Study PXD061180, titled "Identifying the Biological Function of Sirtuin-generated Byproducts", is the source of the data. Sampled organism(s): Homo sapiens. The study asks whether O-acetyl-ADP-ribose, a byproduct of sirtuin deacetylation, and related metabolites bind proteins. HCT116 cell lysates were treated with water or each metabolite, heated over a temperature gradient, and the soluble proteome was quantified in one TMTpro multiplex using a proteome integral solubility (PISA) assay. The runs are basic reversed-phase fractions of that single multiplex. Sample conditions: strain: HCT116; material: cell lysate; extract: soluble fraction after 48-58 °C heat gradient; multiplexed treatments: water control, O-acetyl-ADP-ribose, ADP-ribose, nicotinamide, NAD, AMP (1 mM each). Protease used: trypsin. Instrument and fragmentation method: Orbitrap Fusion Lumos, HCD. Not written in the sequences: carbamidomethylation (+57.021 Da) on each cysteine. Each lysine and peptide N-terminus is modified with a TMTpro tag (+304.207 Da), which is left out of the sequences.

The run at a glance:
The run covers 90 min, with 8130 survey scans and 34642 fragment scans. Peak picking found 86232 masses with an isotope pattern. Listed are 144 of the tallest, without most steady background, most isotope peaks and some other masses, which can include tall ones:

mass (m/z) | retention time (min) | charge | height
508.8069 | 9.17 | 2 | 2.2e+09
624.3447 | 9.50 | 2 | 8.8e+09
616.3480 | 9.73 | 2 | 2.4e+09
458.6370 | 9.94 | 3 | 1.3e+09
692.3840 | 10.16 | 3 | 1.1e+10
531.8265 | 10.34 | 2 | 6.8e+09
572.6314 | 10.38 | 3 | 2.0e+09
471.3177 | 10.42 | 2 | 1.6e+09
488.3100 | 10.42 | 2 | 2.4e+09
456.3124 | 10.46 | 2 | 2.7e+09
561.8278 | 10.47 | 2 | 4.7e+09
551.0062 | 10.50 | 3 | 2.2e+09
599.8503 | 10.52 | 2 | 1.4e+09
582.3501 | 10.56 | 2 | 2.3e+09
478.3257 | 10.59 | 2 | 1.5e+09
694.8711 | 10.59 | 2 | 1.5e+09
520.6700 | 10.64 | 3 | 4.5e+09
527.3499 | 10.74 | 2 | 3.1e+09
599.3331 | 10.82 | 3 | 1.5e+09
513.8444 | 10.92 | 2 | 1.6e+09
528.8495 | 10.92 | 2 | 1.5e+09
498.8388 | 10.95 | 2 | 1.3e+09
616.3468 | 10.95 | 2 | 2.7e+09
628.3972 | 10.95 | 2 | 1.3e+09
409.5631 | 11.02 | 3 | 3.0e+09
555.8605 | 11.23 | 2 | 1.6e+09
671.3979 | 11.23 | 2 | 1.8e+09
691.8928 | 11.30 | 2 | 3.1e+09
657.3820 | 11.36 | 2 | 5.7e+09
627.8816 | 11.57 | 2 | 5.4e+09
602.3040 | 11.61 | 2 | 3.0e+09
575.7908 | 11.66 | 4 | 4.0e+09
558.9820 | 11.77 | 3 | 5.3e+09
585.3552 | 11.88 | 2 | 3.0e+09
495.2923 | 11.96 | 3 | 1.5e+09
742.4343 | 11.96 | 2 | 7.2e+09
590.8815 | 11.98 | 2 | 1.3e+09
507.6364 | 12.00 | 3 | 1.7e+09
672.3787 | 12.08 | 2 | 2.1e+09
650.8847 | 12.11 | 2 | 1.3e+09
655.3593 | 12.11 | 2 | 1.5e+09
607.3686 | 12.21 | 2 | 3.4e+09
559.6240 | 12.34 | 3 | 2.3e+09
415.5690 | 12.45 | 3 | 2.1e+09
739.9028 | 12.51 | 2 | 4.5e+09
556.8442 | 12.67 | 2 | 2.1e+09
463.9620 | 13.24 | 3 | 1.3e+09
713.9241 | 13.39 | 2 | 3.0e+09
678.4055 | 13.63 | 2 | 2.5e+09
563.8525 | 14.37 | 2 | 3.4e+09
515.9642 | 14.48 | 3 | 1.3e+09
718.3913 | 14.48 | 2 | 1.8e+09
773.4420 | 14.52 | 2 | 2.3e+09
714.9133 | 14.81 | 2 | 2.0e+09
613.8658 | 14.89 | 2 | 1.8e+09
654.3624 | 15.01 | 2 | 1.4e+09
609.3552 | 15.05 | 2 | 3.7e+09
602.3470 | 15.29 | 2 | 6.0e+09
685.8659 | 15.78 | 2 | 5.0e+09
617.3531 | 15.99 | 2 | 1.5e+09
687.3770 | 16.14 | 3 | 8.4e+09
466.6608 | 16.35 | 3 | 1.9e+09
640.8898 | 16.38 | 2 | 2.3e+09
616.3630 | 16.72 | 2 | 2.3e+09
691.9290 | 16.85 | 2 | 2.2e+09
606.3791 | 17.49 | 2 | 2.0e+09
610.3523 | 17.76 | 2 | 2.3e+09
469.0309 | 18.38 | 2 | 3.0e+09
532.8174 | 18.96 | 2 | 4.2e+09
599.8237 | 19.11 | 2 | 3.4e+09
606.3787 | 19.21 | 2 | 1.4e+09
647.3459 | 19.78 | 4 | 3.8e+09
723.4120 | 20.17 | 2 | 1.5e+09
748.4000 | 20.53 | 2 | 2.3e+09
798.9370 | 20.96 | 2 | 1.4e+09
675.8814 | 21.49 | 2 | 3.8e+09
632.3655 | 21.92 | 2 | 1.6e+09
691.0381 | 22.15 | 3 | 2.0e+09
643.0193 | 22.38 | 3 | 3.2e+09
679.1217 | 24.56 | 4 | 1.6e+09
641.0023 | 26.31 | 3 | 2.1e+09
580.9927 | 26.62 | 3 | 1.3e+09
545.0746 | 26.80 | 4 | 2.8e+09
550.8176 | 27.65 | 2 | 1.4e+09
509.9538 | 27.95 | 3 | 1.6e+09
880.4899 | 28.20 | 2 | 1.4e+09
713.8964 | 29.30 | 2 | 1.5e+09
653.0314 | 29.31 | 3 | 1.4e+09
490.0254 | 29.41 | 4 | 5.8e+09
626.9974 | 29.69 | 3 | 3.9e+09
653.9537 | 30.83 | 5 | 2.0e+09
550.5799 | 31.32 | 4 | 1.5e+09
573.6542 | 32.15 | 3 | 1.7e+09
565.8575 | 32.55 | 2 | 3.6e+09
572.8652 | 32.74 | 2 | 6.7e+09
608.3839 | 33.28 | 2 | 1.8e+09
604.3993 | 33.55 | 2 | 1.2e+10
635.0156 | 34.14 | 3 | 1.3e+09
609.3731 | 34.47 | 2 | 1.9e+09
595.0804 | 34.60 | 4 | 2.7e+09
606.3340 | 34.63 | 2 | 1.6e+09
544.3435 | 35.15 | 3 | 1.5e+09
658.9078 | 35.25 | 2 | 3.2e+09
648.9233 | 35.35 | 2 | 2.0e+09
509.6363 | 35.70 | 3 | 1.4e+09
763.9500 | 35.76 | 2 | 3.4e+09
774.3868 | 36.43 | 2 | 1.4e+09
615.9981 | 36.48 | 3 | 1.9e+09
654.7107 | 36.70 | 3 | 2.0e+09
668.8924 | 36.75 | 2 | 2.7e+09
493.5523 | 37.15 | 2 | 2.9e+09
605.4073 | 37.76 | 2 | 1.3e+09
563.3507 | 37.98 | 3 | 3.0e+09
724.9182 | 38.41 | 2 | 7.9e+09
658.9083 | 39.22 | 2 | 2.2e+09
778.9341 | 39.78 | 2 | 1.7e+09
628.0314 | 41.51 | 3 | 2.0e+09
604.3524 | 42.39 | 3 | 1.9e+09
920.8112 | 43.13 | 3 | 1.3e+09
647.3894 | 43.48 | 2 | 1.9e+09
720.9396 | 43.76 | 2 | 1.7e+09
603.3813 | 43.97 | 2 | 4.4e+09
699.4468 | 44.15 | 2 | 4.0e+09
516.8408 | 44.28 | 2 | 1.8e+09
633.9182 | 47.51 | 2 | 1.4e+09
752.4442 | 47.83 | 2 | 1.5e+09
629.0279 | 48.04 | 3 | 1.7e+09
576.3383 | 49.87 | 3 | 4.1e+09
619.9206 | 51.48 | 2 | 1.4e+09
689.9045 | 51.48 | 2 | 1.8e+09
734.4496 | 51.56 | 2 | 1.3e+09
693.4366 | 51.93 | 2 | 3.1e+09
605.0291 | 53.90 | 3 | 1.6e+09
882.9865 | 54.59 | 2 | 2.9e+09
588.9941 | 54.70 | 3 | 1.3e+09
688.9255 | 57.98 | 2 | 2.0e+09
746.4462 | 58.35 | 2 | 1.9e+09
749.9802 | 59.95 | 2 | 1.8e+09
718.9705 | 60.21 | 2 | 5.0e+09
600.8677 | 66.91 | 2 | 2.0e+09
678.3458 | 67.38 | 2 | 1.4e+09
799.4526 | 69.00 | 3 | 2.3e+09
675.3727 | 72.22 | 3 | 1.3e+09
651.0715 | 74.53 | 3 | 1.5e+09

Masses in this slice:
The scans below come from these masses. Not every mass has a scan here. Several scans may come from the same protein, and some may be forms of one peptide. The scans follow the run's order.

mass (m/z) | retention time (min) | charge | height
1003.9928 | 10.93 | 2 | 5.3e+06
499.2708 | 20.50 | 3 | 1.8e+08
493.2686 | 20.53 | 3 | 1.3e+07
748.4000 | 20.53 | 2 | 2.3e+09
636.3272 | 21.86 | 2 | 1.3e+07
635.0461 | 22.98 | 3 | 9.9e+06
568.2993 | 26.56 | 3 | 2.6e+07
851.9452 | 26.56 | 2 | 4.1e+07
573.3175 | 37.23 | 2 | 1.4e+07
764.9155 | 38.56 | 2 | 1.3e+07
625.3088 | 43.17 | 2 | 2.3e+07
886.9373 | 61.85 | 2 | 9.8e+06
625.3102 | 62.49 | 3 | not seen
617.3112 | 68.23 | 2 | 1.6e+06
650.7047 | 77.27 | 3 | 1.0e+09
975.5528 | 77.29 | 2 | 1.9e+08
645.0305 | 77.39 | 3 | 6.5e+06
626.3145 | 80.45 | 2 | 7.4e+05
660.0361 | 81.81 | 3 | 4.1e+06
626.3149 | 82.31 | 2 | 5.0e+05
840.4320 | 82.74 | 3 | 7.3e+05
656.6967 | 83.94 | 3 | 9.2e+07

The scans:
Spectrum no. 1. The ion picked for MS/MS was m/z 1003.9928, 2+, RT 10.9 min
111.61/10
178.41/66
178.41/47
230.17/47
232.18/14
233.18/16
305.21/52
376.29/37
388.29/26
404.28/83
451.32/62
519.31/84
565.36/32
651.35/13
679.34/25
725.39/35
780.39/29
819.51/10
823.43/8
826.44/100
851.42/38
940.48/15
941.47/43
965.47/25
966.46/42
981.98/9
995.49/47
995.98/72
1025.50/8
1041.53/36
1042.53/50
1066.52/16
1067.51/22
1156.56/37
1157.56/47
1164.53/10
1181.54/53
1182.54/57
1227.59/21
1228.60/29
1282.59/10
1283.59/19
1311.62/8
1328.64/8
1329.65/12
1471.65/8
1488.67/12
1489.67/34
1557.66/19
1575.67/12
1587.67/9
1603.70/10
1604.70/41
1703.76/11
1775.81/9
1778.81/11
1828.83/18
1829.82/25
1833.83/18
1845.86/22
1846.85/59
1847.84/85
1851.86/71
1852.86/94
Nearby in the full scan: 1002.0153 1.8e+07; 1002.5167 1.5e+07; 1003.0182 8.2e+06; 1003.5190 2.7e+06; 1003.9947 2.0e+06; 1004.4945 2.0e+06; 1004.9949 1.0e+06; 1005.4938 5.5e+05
Peak annotations:
ion	m/z
y1 +K	451.32
y2 +N	565.36
y3 +C	725.39
y4 +T	826.44
y5 +N(deam)	941.47
y7 +NT	1156.56
y8 +A	1227.59
y9 +T	1328.64
y10 +C	1488.67
y11 +D	1603.70
b1 +V	404.28
b2 +D	519.31
b3 +C	679.34
b4 +T	780.39
b5 +A	851.42
b6 +N	965.47
b7 +T	1066.52
b8 +N(deam)	1181.54
b9 +T	1282.59
y9-NH3	1311.62
y10-NH3	1471.65
b8-NH3	1164.53
a1	376.29
a3	651.35
a5	823.43
intact tag	305.21
y7 iso1	1157.56
b8 iso1	1182.54
y8 iso1	1228.60
y9 iso1	1329.65
Proposed sequence: VDCTANTN(deam)TCNK [tentative] or VDCTAN(deam)TNTCNK [tentative]
From: Protein disulfide-isomerase A3 (PDIA3, P30101)

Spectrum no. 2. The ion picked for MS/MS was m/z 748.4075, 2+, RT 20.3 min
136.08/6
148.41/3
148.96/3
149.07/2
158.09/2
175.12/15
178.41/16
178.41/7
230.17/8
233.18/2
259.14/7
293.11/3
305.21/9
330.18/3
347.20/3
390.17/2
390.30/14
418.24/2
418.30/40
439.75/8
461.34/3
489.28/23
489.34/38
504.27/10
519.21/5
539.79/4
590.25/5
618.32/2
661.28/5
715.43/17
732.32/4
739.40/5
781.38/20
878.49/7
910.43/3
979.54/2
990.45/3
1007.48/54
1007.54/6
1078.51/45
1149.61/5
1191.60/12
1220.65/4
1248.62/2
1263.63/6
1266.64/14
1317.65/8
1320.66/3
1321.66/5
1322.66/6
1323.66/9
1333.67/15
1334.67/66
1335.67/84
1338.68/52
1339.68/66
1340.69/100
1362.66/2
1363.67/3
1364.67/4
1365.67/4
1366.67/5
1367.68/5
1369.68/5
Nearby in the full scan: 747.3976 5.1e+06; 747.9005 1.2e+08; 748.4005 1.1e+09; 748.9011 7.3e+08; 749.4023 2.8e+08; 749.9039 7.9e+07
Peak annotations:
ion	m/z
y1 +R	175.12
y3 +AT	347.20
y4 +A	418.24
y5 +A	489.28
y6 +E	618.32
y7 +Y	781.38
y8 +E	910.43
y9 +P	1007.48
y10 +A	1078.51
b1 +L	418.30
b2 +A	489.34
b4 +PE	715.43
b5 +Y	878.49
b6 +E	1007.54
b8 +AA	1149.61
b9 +A	1220.65
y1-NH3	158.09
y2-NH3	259.14
y3-NH3	330.18
y9-NH3	990.45
a1	390.30
a2	461.34
a6	979.54
prec-H2O 2+	739.40
PEY internal	390.17
PEYE internal	519.21
PEYEA internal	590.25
PEYEAA internal	661.28
imm. Y	136.08
intact tag	305.21
Proposed sequence: LAPEYEAAATR [confident]
From: Protein disulfide-isomerase A3 (PDIA3, P30101)

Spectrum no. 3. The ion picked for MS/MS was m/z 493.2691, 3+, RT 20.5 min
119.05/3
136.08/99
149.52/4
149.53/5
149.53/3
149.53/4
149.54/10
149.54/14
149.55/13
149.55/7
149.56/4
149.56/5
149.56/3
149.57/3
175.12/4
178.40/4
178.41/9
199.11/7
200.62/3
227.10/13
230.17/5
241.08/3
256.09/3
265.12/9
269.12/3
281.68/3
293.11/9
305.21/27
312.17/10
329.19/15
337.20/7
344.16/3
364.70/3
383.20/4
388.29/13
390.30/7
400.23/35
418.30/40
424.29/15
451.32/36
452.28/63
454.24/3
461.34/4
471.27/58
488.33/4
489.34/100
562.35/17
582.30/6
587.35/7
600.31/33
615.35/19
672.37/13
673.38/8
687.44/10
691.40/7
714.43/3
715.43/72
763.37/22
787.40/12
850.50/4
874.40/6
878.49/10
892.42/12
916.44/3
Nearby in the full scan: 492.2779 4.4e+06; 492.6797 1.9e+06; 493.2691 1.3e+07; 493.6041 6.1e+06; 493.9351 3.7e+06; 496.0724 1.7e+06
Relative to scan 2, this peptide measures about 18.01 Da lighter. Recurring here: scan 2's b1, b2, b4, b5 and y1. Moved by the same mass: that scan's y3 to 329.19, y4 to 400.23, y5 to 471.27, y6 to 600.31, y7 to 763.37.
Peak annotations:
ion	m/z
y1 +R	175.12
y3 +AT(-h2o)	329.19
y4 +A	400.23
y4 2+	200.62
y5 +A	471.27
y6 +E	600.31
y7 +Y	763.37
y8 +E	892.42
b1 +L	418.30
b2 +A	489.34
b4 +PE	715.43
b5 +Y	878.49
y3-NH3	312.17
y4-NH3	383.20
y5-NH3	454.24
y6-H2O	582.30
y8-H2O	874.40
a1	390.30
a2	461.34
a4	687.44
a5	850.50
PE-CO internal	199.11
PE internal	227.10
EY-CO internal	265.12
EY internal	293.11
imm. Y	136.08
intact tag	305.21
Proposed sequence: LAPEYEAAAT(-h2o)R [fairly confident]
From: Protein disulfide-isomerase A3 (PDIA3, P30101)

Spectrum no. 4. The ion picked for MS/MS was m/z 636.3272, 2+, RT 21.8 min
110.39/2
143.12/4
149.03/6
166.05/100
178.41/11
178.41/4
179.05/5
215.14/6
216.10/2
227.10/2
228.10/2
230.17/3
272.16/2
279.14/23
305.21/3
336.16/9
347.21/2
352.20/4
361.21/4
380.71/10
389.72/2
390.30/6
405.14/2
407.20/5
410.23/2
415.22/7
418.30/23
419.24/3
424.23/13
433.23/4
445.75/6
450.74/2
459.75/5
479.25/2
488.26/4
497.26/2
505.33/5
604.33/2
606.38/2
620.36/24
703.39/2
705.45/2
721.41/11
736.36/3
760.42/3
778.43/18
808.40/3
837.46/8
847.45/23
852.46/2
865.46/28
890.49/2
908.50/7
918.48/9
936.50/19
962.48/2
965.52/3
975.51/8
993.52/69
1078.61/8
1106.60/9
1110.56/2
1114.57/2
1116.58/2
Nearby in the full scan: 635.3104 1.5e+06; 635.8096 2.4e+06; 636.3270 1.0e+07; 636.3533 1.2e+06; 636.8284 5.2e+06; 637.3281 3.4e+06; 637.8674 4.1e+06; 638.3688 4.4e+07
Peak annotations:
ion	m/z
y1 +M(ox)	166.05
y2 +L	279.14
y3 +G	336.16
y4 +A	407.20
b1 +I	418.30
b2 +S	505.33
b3 +D	620.36
b4 +T	721.41
b5 +G	778.43
b6 +S	865.46
b7 +A	936.50
b8 +G	993.52
b9 +L	1106.60
y2-CH4SO	215.14
y3-CH4SO	272.16
b4-H2O	703.39
b5-H2O	760.42
b6-H2O	847.45
b7-H2O	918.48
b8-H2O	975.51
a1	390.30
a6	837.46
a7	908.50
a8	965.52
a9	1078.61
prec-CH4SO 2+	604.33
GSA internal	216.10
intact tag	305.21
Proposed sequence: ISDTGSAGLM(ox) [confident]
From: Protein disulfide-isomerase A3 (PDIA3, P30101)

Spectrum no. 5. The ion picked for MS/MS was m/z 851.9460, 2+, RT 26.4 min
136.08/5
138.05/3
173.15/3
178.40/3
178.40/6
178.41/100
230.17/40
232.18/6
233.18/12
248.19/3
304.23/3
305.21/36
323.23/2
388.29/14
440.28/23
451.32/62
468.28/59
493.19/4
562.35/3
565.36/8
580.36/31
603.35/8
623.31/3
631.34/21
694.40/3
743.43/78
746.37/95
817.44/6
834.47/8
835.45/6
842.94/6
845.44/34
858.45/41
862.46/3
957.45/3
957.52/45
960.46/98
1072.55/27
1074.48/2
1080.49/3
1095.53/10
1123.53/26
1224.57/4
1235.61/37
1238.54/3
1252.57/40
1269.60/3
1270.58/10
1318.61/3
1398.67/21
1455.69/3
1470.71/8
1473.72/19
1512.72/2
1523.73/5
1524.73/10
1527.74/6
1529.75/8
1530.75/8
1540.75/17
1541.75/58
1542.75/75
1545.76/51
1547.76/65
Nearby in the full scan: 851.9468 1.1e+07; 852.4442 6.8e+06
Peak annotations:
ion	m/z
y1 +K	451.32
y2 +E	580.36
y3 +Y	743.43
y4 +D	858.45
y5 +V	957.52
y6 +D	1072.55
y7 +Y	1235.61
b1 +Y	468.28
b2 +Y	631.34
b3 +D	746.37
b4 +V	845.44
b5 +D	960.46
b6 +Y	1123.53
b7 +E	1252.57
y2-H2O	562.35
a1	440.28
a2	603.35
a4	817.44
a6	1095.53
a7	1224.57
prec-H2O 2+	842.94
YDVD internal	493.19
imm. Y	136.08
intact tag	305.21
Proposed sequence: YYDVDYEK [confident]
From: Protein disulfide-isomerase A3 (PDIA3, P30101)

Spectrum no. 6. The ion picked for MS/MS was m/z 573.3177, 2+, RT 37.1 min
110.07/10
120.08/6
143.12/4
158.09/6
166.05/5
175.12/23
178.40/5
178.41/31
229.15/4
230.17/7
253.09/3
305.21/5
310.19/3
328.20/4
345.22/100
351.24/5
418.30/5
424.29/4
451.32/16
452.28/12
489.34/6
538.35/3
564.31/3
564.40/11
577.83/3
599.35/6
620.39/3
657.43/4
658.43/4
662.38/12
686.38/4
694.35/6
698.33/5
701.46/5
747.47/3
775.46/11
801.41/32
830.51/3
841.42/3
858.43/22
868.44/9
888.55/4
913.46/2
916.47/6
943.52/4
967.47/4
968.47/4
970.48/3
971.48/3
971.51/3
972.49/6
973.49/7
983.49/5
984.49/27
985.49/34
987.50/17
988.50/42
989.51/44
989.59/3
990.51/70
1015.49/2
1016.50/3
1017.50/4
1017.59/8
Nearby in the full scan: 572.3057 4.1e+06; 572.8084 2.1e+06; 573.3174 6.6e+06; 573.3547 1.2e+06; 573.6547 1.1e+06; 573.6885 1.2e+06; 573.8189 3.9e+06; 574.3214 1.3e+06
Peak annotations:
ion	m/z
y1 +R	175.12
y3 +GL	345.22
y6 +FSD	694.35
b1 +F	452.28
b2 +F	599.35
b3 +S	686.38
b4 +D	801.41
b5 +G	858.43
b6 +L	971.51
y1-NH3	158.09
y3-NH3	328.20
a1	424.29
a6	943.52
prec-H2O 2+	564.31
imm. F	120.08
intact tag	305.21
Proposed sequence: FFSDGLR [leaning]
From: Inosine-5'-monophosphate dehydrogenase 2 (IMPDH2, P12268), if the peptide is right

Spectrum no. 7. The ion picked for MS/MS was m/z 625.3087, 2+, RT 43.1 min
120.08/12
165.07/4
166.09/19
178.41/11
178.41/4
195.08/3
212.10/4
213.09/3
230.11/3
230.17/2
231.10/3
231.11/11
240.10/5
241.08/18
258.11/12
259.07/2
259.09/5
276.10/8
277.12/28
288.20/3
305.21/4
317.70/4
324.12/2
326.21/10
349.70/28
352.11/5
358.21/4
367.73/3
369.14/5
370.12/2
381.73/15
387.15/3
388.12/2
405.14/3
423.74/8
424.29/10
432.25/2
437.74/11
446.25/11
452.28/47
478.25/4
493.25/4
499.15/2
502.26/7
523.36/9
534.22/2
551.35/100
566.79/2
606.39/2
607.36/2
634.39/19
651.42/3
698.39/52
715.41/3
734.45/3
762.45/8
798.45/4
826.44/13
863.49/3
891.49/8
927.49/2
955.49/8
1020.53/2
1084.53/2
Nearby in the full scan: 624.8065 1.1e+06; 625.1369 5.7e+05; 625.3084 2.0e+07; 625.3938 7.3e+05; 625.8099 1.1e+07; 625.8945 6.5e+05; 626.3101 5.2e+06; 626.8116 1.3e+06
Peak annotations:
ion	m/z
y1 +F	166.09
b1 +F	452.28
b2 +V	551.35
b3 +M(ox)	698.39
b4 +Q	826.44
b5 +E	955.49
b6 +E	1084.53
y2-H2O	277.12
y4-H2O	534.22
b3-CH4SO	634.39
b4-CH4SO	762.45
b5-CH4SO	891.49
b6-CH4SO	1020.53
a1	424.29
a2	523.36
a4	798.45
a5	927.49
QE-CO internal	230.11
EE-CO internal	231.10
QE-H2O internal	240.10
EE-H2O internal	241.08
QE internal	258.11
EE internal	259.09
M(ox)Q internal	276.10
QEE-H2O internal	369.14
QEE internal	387.15
M(ox)QE internal	405.14
imm. F	120.08
intact tag	305.21
Proposed sequence: FVM(ox)QEEF [confident]
From: Protein disulfide-isomerase A3 (PDIA3, P30101)

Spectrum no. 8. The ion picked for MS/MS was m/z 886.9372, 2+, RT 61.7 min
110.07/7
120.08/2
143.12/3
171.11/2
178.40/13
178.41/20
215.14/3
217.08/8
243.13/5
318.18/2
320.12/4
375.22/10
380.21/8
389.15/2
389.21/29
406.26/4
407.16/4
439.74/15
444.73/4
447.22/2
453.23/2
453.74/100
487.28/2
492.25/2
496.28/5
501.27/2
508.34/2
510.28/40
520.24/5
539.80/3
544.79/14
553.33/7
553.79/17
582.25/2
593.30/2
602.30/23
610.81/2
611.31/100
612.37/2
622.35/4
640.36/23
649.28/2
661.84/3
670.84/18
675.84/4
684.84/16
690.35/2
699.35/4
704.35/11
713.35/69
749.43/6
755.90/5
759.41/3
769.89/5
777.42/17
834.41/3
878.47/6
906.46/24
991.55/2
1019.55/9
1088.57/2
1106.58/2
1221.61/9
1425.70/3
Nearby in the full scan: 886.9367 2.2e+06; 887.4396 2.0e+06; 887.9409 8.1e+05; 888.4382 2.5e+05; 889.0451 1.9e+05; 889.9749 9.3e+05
Peak annotations:
ion	m/z
b1 +T	406.26
b2 +F	553.33
b3 +S	640.36
b4 +H	777.42
b5 +E	906.46
b6 +L	1019.55
b6 2+	510.28
b7 +S	1106.58
b7 2+	553.79
b8 +D	1221.61
b8 2+	611.31
b9 2+ +F	684.84
b10 +G	1425.70
b10 2+	713.35
b11 2+ +L	769.89
b12 2+ +E	834.41
y2-H2O	217.08
y6-H2O	649.28
b3-H2O	622.35
b4-H2O	759.41
b6-H2O 2+	501.27
b7-H2O	1088.57
b7-H2O 2+	544.79
b8-H2O 2+	602.30
b9-H2O 2+	675.84
b10-H2O 2+	704.35
a3	612.37
a4	749.43
a5	878.47
a6	991.55
GL-CO internal	143.12
GL internal	171.11
EL-CO internal	215.14
EL internal	243.13
FGL internal	318.18
DFG internal	320.12
SDFG internal	407.16
FGLE internal	447.22
imm. H	110.07
imm. F	120.08
Proposed sequence: TFSHELSDFGLES [confident]
From: Protein disulfide-isomerase A3 (PDIA3, P30101)

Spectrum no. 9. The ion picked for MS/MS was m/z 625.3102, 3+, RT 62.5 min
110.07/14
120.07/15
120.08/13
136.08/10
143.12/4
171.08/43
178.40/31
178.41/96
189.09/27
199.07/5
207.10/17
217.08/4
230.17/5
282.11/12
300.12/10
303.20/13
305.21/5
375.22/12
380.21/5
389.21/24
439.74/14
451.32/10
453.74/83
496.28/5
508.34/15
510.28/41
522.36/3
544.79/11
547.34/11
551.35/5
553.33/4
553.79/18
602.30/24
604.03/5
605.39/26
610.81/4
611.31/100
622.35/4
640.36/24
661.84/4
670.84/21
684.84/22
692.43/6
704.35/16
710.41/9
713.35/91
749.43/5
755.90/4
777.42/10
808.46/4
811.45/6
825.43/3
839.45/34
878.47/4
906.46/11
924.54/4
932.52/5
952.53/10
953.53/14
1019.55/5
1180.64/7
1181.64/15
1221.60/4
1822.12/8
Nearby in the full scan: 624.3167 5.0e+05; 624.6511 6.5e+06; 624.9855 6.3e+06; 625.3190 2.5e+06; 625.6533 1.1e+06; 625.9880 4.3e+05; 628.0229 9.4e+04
Compared with scan 8, the neutral mass is about 101.05 Da heavier. Recurring here: scan 8's b5, b6, b6 2+, b7 2+, b8, b8 2+, b9 2+ and b10 2+.
Peak annotations:
ion	m/z
y1 +T	120.07
y2 +S	207.10
b2 +TF	553.33
b3 +S	640.36
b4 +H	777.42
b4 2+	389.21
b5 +E	906.46
b5 2+	453.74
b6 +L	1019.55
b6 2+	510.28
b7 2+ +S	553.79
b8 +D	1221.60
b8 2+	611.31
b9 2+ +F	684.84
b10 2+ +G	713.35
y2-H2O	189.09
b3-H2O	622.35
b4-H2O 2+	380.21
b7-H2O 2+	544.79
b8-H2O 2+	602.30
b10-H2O 2+	704.35
a4	749.43
a5	878.47
ES-H2O internal	199.07
ES internal	217.08
imm. H	110.07
imm. F	120.08
intact tag	305.21
Proposed sequence: TFSHELSDFGLEST [confident]
From: Protein disulfide-isomerase A3 (PDIA3, P30101)

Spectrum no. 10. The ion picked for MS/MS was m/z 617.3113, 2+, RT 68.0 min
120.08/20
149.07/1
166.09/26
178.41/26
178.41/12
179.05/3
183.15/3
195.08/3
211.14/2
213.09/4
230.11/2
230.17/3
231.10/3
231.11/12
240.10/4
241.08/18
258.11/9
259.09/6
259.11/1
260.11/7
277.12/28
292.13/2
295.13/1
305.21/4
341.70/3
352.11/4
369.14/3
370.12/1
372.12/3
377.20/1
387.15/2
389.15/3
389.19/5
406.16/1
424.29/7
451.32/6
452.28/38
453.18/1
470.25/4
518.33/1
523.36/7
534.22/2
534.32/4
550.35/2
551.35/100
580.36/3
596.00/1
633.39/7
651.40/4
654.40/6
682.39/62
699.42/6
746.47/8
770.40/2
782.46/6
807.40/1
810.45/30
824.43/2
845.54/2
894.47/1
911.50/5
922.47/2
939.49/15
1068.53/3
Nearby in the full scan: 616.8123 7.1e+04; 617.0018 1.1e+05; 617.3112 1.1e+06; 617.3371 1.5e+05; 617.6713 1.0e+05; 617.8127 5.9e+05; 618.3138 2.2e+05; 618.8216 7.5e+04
Compared with scan 7, the neutral mass is about 15.99 Da lighter. Recurring here: that scan's b1, b2 and y1. Shifted by that mass: scan 7's b3 to 682.39, b4 to 810.45, b5 to 939.49, b6 to 1068.53.
Peak annotations:
ion	m/z
y1 +F	166.09
y2 +E	295.13
b1 +F	452.28
b2 +V	551.35
b3 +M	682.39
b4 +Q	810.45
b5 +E	939.49
b6 +E	1068.53
y2-H2O	277.12
y3-H2O	406.16
y4-H2O	534.22
b5-NH3	922.47
a1	424.29
a2	523.36
a3	654.40
a4	782.46
a5	911.50
QE-CO internal	230.11
EE-CO internal	231.10
QE-H2O internal	240.10
EE-H2O internal	241.08
QE internal	258.11
EE internal	259.09
MQ internal	260.11
QEE-H2O internal	369.14
QEE internal	387.15
MQE internal	389.15
imm. F	120.08
intact tag	305.21
Proposed sequence: FVMQEEF [confident]
From: Protein disulfide-isomerase A3 (PDIA3, P30101)

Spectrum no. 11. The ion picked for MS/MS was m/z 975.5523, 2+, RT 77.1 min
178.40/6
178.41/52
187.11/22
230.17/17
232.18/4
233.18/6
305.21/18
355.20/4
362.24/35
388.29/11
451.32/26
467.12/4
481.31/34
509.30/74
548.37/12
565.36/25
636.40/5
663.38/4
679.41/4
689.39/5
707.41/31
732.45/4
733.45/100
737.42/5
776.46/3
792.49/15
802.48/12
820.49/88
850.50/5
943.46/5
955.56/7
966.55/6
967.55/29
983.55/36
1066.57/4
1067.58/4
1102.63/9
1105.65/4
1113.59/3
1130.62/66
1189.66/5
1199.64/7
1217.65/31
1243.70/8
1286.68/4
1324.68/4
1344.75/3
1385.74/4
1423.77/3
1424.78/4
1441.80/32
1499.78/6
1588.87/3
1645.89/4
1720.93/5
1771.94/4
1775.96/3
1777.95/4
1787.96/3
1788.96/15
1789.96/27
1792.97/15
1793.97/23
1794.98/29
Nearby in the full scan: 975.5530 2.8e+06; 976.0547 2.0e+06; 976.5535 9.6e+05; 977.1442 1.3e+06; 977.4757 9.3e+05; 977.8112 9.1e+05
Peak annotations:
ion	m/z
y1 +K	451.32
y2 +N	565.36
y3 +A	636.40
y4 +P	733.45
y6 +FS	967.55
y8 +IY	1243.70
y9 +T	1344.75
y10 +P	1441.80
y11 +F	1588.87
b1 +G	362.24
b2 +F	509.30
b4 +PT	707.41
b5 +I	820.49
b6 +Y	983.55
b7 +F	1130.62
b8 +S	1217.65
b10 +PA	1385.74
b11 +N	1499.78
y7-NH3	1113.59
y10-NH3	1424.78
b4-H2O	689.39
b5-H2O	802.48
b8-H2O	1199.64
a2	481.31
a4	679.41
a5	792.49
a6	955.56
a7	1102.63
a8	1189.66
prec-H2O 2+	966.55
intact tag	305.21
Proposed sequence: GFPTIYFSPANK [confident]
From: Protein disulfide-isomerase A3 (PDIA3, P30101)

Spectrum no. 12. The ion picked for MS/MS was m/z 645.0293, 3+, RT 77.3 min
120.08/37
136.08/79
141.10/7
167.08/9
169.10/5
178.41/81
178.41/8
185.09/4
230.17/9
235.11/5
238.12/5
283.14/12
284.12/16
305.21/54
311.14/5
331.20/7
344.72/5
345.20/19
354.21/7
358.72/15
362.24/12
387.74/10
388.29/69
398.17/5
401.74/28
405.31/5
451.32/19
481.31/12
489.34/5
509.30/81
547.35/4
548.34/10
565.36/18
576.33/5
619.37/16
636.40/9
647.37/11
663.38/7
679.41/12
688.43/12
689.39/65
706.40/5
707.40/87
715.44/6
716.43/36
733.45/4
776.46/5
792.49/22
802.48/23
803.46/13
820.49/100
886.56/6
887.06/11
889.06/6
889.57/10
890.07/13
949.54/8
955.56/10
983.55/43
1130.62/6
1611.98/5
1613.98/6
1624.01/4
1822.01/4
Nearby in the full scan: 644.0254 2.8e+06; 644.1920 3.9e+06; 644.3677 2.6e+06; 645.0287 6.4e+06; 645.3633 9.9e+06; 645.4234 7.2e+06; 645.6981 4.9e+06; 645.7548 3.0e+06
Peak annotations: no assignments
Proposed sequence: no peptide assigned

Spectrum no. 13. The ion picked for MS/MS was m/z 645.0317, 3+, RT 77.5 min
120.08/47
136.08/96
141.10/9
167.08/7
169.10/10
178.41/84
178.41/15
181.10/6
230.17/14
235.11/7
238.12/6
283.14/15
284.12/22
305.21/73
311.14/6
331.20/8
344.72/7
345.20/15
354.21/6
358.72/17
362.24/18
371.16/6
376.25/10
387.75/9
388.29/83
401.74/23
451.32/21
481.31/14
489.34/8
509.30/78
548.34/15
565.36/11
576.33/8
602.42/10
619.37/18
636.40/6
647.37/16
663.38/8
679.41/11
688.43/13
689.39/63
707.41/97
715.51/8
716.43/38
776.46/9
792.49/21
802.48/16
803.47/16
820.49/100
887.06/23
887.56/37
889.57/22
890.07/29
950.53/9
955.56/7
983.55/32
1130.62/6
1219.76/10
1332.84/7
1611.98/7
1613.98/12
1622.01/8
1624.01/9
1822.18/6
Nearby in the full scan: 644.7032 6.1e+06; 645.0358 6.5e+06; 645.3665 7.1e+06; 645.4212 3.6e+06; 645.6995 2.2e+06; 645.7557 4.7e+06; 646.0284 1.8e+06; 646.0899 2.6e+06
Peak annotations: no assignments
Proposed sequence: no peptide assigned

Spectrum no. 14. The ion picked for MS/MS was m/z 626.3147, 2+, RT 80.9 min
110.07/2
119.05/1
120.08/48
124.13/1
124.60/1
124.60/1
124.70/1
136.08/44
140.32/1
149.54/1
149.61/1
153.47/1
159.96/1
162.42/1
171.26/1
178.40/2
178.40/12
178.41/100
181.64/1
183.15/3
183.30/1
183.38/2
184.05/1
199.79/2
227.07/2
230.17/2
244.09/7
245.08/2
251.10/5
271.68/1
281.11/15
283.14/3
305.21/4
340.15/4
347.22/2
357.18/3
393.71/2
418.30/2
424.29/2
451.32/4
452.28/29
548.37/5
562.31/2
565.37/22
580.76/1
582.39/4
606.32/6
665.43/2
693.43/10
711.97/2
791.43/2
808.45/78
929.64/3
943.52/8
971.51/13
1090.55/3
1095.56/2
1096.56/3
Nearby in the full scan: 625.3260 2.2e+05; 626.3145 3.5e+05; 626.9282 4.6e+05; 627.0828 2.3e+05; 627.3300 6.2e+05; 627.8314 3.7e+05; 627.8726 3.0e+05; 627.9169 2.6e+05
Peak annotations:
ion	m/z
y2 +FD	281.11
b1 +F	452.28
b2 +L	565.37
b3 +Q	693.43
b4 +D	808.45
b5 +Y	971.51
b4-NH3	791.43
a1	424.29
a3	665.43
a5	943.52
QD internal	244.09
LQD internal	357.18
imm. F	120.08
imm. Y	136.08
intact tag	305.21
Proposed sequence: FLQDYFD [fairly confident]
From: Protein disulfide-isomerase A3 (PDIA3, P30101)

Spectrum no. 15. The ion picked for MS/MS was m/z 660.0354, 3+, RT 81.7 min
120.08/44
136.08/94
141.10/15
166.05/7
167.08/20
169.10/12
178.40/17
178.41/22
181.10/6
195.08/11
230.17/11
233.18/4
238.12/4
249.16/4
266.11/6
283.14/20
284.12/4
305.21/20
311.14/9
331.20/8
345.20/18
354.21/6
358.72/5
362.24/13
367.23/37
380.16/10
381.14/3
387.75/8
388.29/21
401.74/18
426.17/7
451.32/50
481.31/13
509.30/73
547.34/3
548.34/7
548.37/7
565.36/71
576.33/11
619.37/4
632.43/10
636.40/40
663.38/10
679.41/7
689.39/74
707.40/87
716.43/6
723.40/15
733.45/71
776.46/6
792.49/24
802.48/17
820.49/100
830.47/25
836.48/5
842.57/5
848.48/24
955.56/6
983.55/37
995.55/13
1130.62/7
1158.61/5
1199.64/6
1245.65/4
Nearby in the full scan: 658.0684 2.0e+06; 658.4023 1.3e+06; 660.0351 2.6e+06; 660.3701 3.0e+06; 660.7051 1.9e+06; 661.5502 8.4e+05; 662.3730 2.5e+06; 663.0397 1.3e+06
Compared with scan 11, the neutral mass is about 27.99 Da heavier. Recurring here: scan 11's b4, b5, b6, b7, y1, y2, y3 and y4. Shifted by that mass: scan 11's b8 to 1245.65, y6 to 995.55.
Peak annotations:
ion	m/z
y1 +K	451.32
y2 +N	565.36
y3 +A	636.40
y4 +P	733.45
y4 2+	367.23
y5 +S(fo)	848.48
y6 +F	995.55
y7 +Y	1158.61
b1 +G	362.24
b2 +F	509.30
b4 +PT	707.40
b5 +I	820.49
b6 +Y	983.55
b7 +F	1130.62
b8 +S(fo)	1245.65
y2-NH3	548.34
y3-NH3	619.37
y4-NH3	716.43
y4-NH3 2+	358.72
y5-H2O	830.47
b4-H2O	689.39
b5-H2O	802.48
a2	481.31
a4	679.41
a5	792.49
a6	955.56
PA-CO internal	141.10
PA internal	169.10
S(fo)PA-H2O internal	266.11
YF-CO internal	283.14
S(fo)PA internal	284.12
YF internal	311.14
YFS(fo) internal	426.17
imm. F	120.08
imm. Y	136.08
intact tag	305.21
Proposed sequence: GFPTIYFS(fo)PANK [fairly confident]
From: Protein disulfide-isomerase A3 (PDIA3, P30101)

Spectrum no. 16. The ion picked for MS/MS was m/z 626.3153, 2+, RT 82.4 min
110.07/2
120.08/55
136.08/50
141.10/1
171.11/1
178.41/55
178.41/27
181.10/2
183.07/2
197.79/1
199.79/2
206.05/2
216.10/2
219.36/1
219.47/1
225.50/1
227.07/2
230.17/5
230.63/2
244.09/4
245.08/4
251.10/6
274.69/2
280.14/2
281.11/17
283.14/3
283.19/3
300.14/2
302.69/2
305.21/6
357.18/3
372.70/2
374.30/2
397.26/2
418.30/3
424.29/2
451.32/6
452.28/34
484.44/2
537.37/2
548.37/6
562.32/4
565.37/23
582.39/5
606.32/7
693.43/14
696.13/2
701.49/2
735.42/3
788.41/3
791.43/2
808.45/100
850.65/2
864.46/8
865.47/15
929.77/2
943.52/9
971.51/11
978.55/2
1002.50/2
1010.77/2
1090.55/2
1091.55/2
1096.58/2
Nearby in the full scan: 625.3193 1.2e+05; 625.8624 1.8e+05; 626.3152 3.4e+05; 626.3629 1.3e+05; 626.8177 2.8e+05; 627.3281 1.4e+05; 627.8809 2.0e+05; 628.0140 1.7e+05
Same precursor as scan 14, but 2 min later. The peaks in common include scan 14's b1, b2, b3, b4, b5 and y2.
Peak annotations:
ion	m/z
y2 +FD	281.11
b1 +F	452.28
b2 +L	565.37
b3 +Q	693.43
b4 +D	808.45
b5 +Y	971.51
b4-NH3	791.43
a1	424.29
a2	537.37
a5	943.52
QD-CO internal	216.10
QD internal	244.09
LQD internal	357.18
imm. F	120.08
imm. Y	136.08
intact tag	305.21
Proposed sequence: FLQDYFD [fairly confident]
From: Protein disulfide-isomerase A3 (PDIA3, P30101)

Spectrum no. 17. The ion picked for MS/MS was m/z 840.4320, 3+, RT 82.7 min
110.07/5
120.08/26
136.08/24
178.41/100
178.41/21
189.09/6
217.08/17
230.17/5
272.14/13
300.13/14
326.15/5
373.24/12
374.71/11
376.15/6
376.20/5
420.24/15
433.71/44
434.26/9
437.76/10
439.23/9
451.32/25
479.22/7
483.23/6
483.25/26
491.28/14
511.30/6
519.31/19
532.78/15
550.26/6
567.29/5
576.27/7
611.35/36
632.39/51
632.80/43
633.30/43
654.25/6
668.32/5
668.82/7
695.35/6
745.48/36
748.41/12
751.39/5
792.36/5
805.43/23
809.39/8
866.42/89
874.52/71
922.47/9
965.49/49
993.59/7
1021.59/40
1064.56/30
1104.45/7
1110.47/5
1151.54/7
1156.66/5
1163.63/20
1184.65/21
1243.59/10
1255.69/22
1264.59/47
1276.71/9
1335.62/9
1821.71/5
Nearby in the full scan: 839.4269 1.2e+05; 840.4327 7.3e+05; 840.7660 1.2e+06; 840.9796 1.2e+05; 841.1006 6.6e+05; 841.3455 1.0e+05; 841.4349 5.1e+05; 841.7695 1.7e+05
Peak annotations:
ion	m/z
y1 +K	451.32
y2 +C	611.35
y3 +H	748.41
y3 2+	374.71
y4 +G	805.43
y5 2+ +C	483.23
y6 +W	1151.54
y6 2+	576.27
y7 +P(ox)	1264.59
y7 2+	632.80
y8 +A	1335.62
y8 2+	668.32
b1 +D	420.24
b2 +V	519.31
b3 +L	632.39
b4 +I	745.48
b5 +E	874.52
b6 +F	1021.59
b7 +Y	1184.65
b8 +A	1255.69
a6	993.59
a7	1156.66
P(ox)W-CO internal	272.14
P(ox)W internal	300.13
P(ox)WCGH internal	654.25
imm. H	110.07
imm. F	120.08
imm. Y	136.08
y7 2+ iso1	633.30
y8 2+ iso1	668.82
Proposed sequence: DVLIEFYAP(ox)WCGHCK [fairly confident]
From: Protein disulfide-isomerase A3 (PDIA3, P30101) (or a close relative)

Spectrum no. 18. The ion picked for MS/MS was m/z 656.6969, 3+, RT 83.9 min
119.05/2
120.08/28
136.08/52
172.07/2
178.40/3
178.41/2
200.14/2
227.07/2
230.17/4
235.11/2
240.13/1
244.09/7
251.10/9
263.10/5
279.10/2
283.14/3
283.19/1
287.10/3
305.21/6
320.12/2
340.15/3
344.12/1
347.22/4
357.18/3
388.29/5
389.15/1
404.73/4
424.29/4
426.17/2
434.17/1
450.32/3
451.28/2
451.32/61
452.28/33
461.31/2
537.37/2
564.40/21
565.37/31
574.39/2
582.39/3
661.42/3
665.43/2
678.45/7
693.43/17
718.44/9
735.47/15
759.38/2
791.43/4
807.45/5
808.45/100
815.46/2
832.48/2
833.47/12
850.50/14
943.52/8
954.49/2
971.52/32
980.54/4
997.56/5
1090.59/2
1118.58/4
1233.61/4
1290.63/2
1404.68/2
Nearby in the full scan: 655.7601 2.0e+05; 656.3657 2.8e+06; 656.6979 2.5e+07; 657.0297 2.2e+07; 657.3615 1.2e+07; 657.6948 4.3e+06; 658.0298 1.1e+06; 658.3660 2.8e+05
Relative to scan 16, the neutral mass is about 716.45 Da heavier. The peaks in common include that scan's b1, b2, b3, b4 and b5. Moved by the same mass: scan 16's y2 to 997.56 (y6 here).
Peak annotations:
ion	m/z
y1 +K	451.32
y2 +L	564.40
y3 +N	678.45
y4 +G	735.47
y5 +D	850.50
y6 +F	997.56
b1 +F	452.28
b2 +L	565.37
b3 +Q	693.43
b4 +D	808.45
b5 +Y	971.52
b6 +F	1118.58
b7 +D	1233.61
b8 +G	1290.63
b9 +N	1404.68
y3-NH3	661.42
y4-NH3	718.44
y5-H2O	832.48
y5-NH3	833.47
y6-NH3	980.54
b4-NH3	791.43
b5-NH3	954.49
a1	424.29
a2	537.37
a3	665.43
a5	943.52
a6	1090.59
GN internal	172.07
FD-CO internal	235.11
QD internal	244.09
DY-CO internal	251.10
FD internal	263.10
DY internal	279.10
DGN internal	287.10
FDG internal	320.12
LQD internal	357.18
DYF internal	426.17
FDGN internal	434.17
imm. F	120.08
imm. Y	136.08
intact tag	305.21
Proposed sequence: FLQDYFDGNLK [confident]
From: Protein disulfide-isomerase A3 (PDIA3, P30101)

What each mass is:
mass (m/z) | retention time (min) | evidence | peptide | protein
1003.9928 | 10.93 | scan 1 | VDCTANTN(deam)TCNK (site uncertain) | PDIA3
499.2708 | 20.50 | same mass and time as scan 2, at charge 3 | LAPEYEAAATR | PDIA3
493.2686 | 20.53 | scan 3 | LAPEYEAAAT(-h2o)R | PDIA3
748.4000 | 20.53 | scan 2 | LAPEYEAAATR | PDIA3
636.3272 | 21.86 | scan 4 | ISDTGSAGLM(ox) | PDIA3
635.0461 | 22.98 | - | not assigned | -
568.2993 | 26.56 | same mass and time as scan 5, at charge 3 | YYDVDYEK | PDIA3
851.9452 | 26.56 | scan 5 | YYDVDYEK | PDIA3
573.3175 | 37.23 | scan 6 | FFSDGLR (uncertain) | IMPDH2, if the peptide is right
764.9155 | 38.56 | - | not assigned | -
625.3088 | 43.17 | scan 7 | FVM(ox)QEEF | PDIA3
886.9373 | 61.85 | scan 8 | TFSHELSDFGLES | PDIA3
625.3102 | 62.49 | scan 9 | TFSHELSDFGLEST | PDIA3
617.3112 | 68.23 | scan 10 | FVMQEEF | PDIA3
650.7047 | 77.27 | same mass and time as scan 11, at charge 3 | GFPTIYFSPANK | PDIA3
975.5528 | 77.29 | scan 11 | GFPTIYFSPANK | PDIA3
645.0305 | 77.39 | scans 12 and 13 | not assigned | -
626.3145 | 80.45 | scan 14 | FLQDYFD | PDIA3
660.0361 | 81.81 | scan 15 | GFPTIYFS(fo)PANK | PDIA3
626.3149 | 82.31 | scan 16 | FLQDYFD | PDIA3
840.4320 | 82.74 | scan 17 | DVLIEFYAP(ox)WCGHCK | PDIA3 (or a close relative)
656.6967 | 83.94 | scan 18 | FLQDYFDGNLK | PDIA3

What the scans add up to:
- Scans 1, 2, 3, 4, 5, 7, 8, 9, 10, 11, 14, 15, 16, 17 and 18: 11 peptides of Protein disulfide-isomerase A3 (PDIA3, P30101). These scans cover residues 39-48, 63-73, 83-94, 264-271, 306-319, 336-342, 352-362, 396-410 and 449-460 of its 505 residues. 1 of the peptides could also come from a close relative.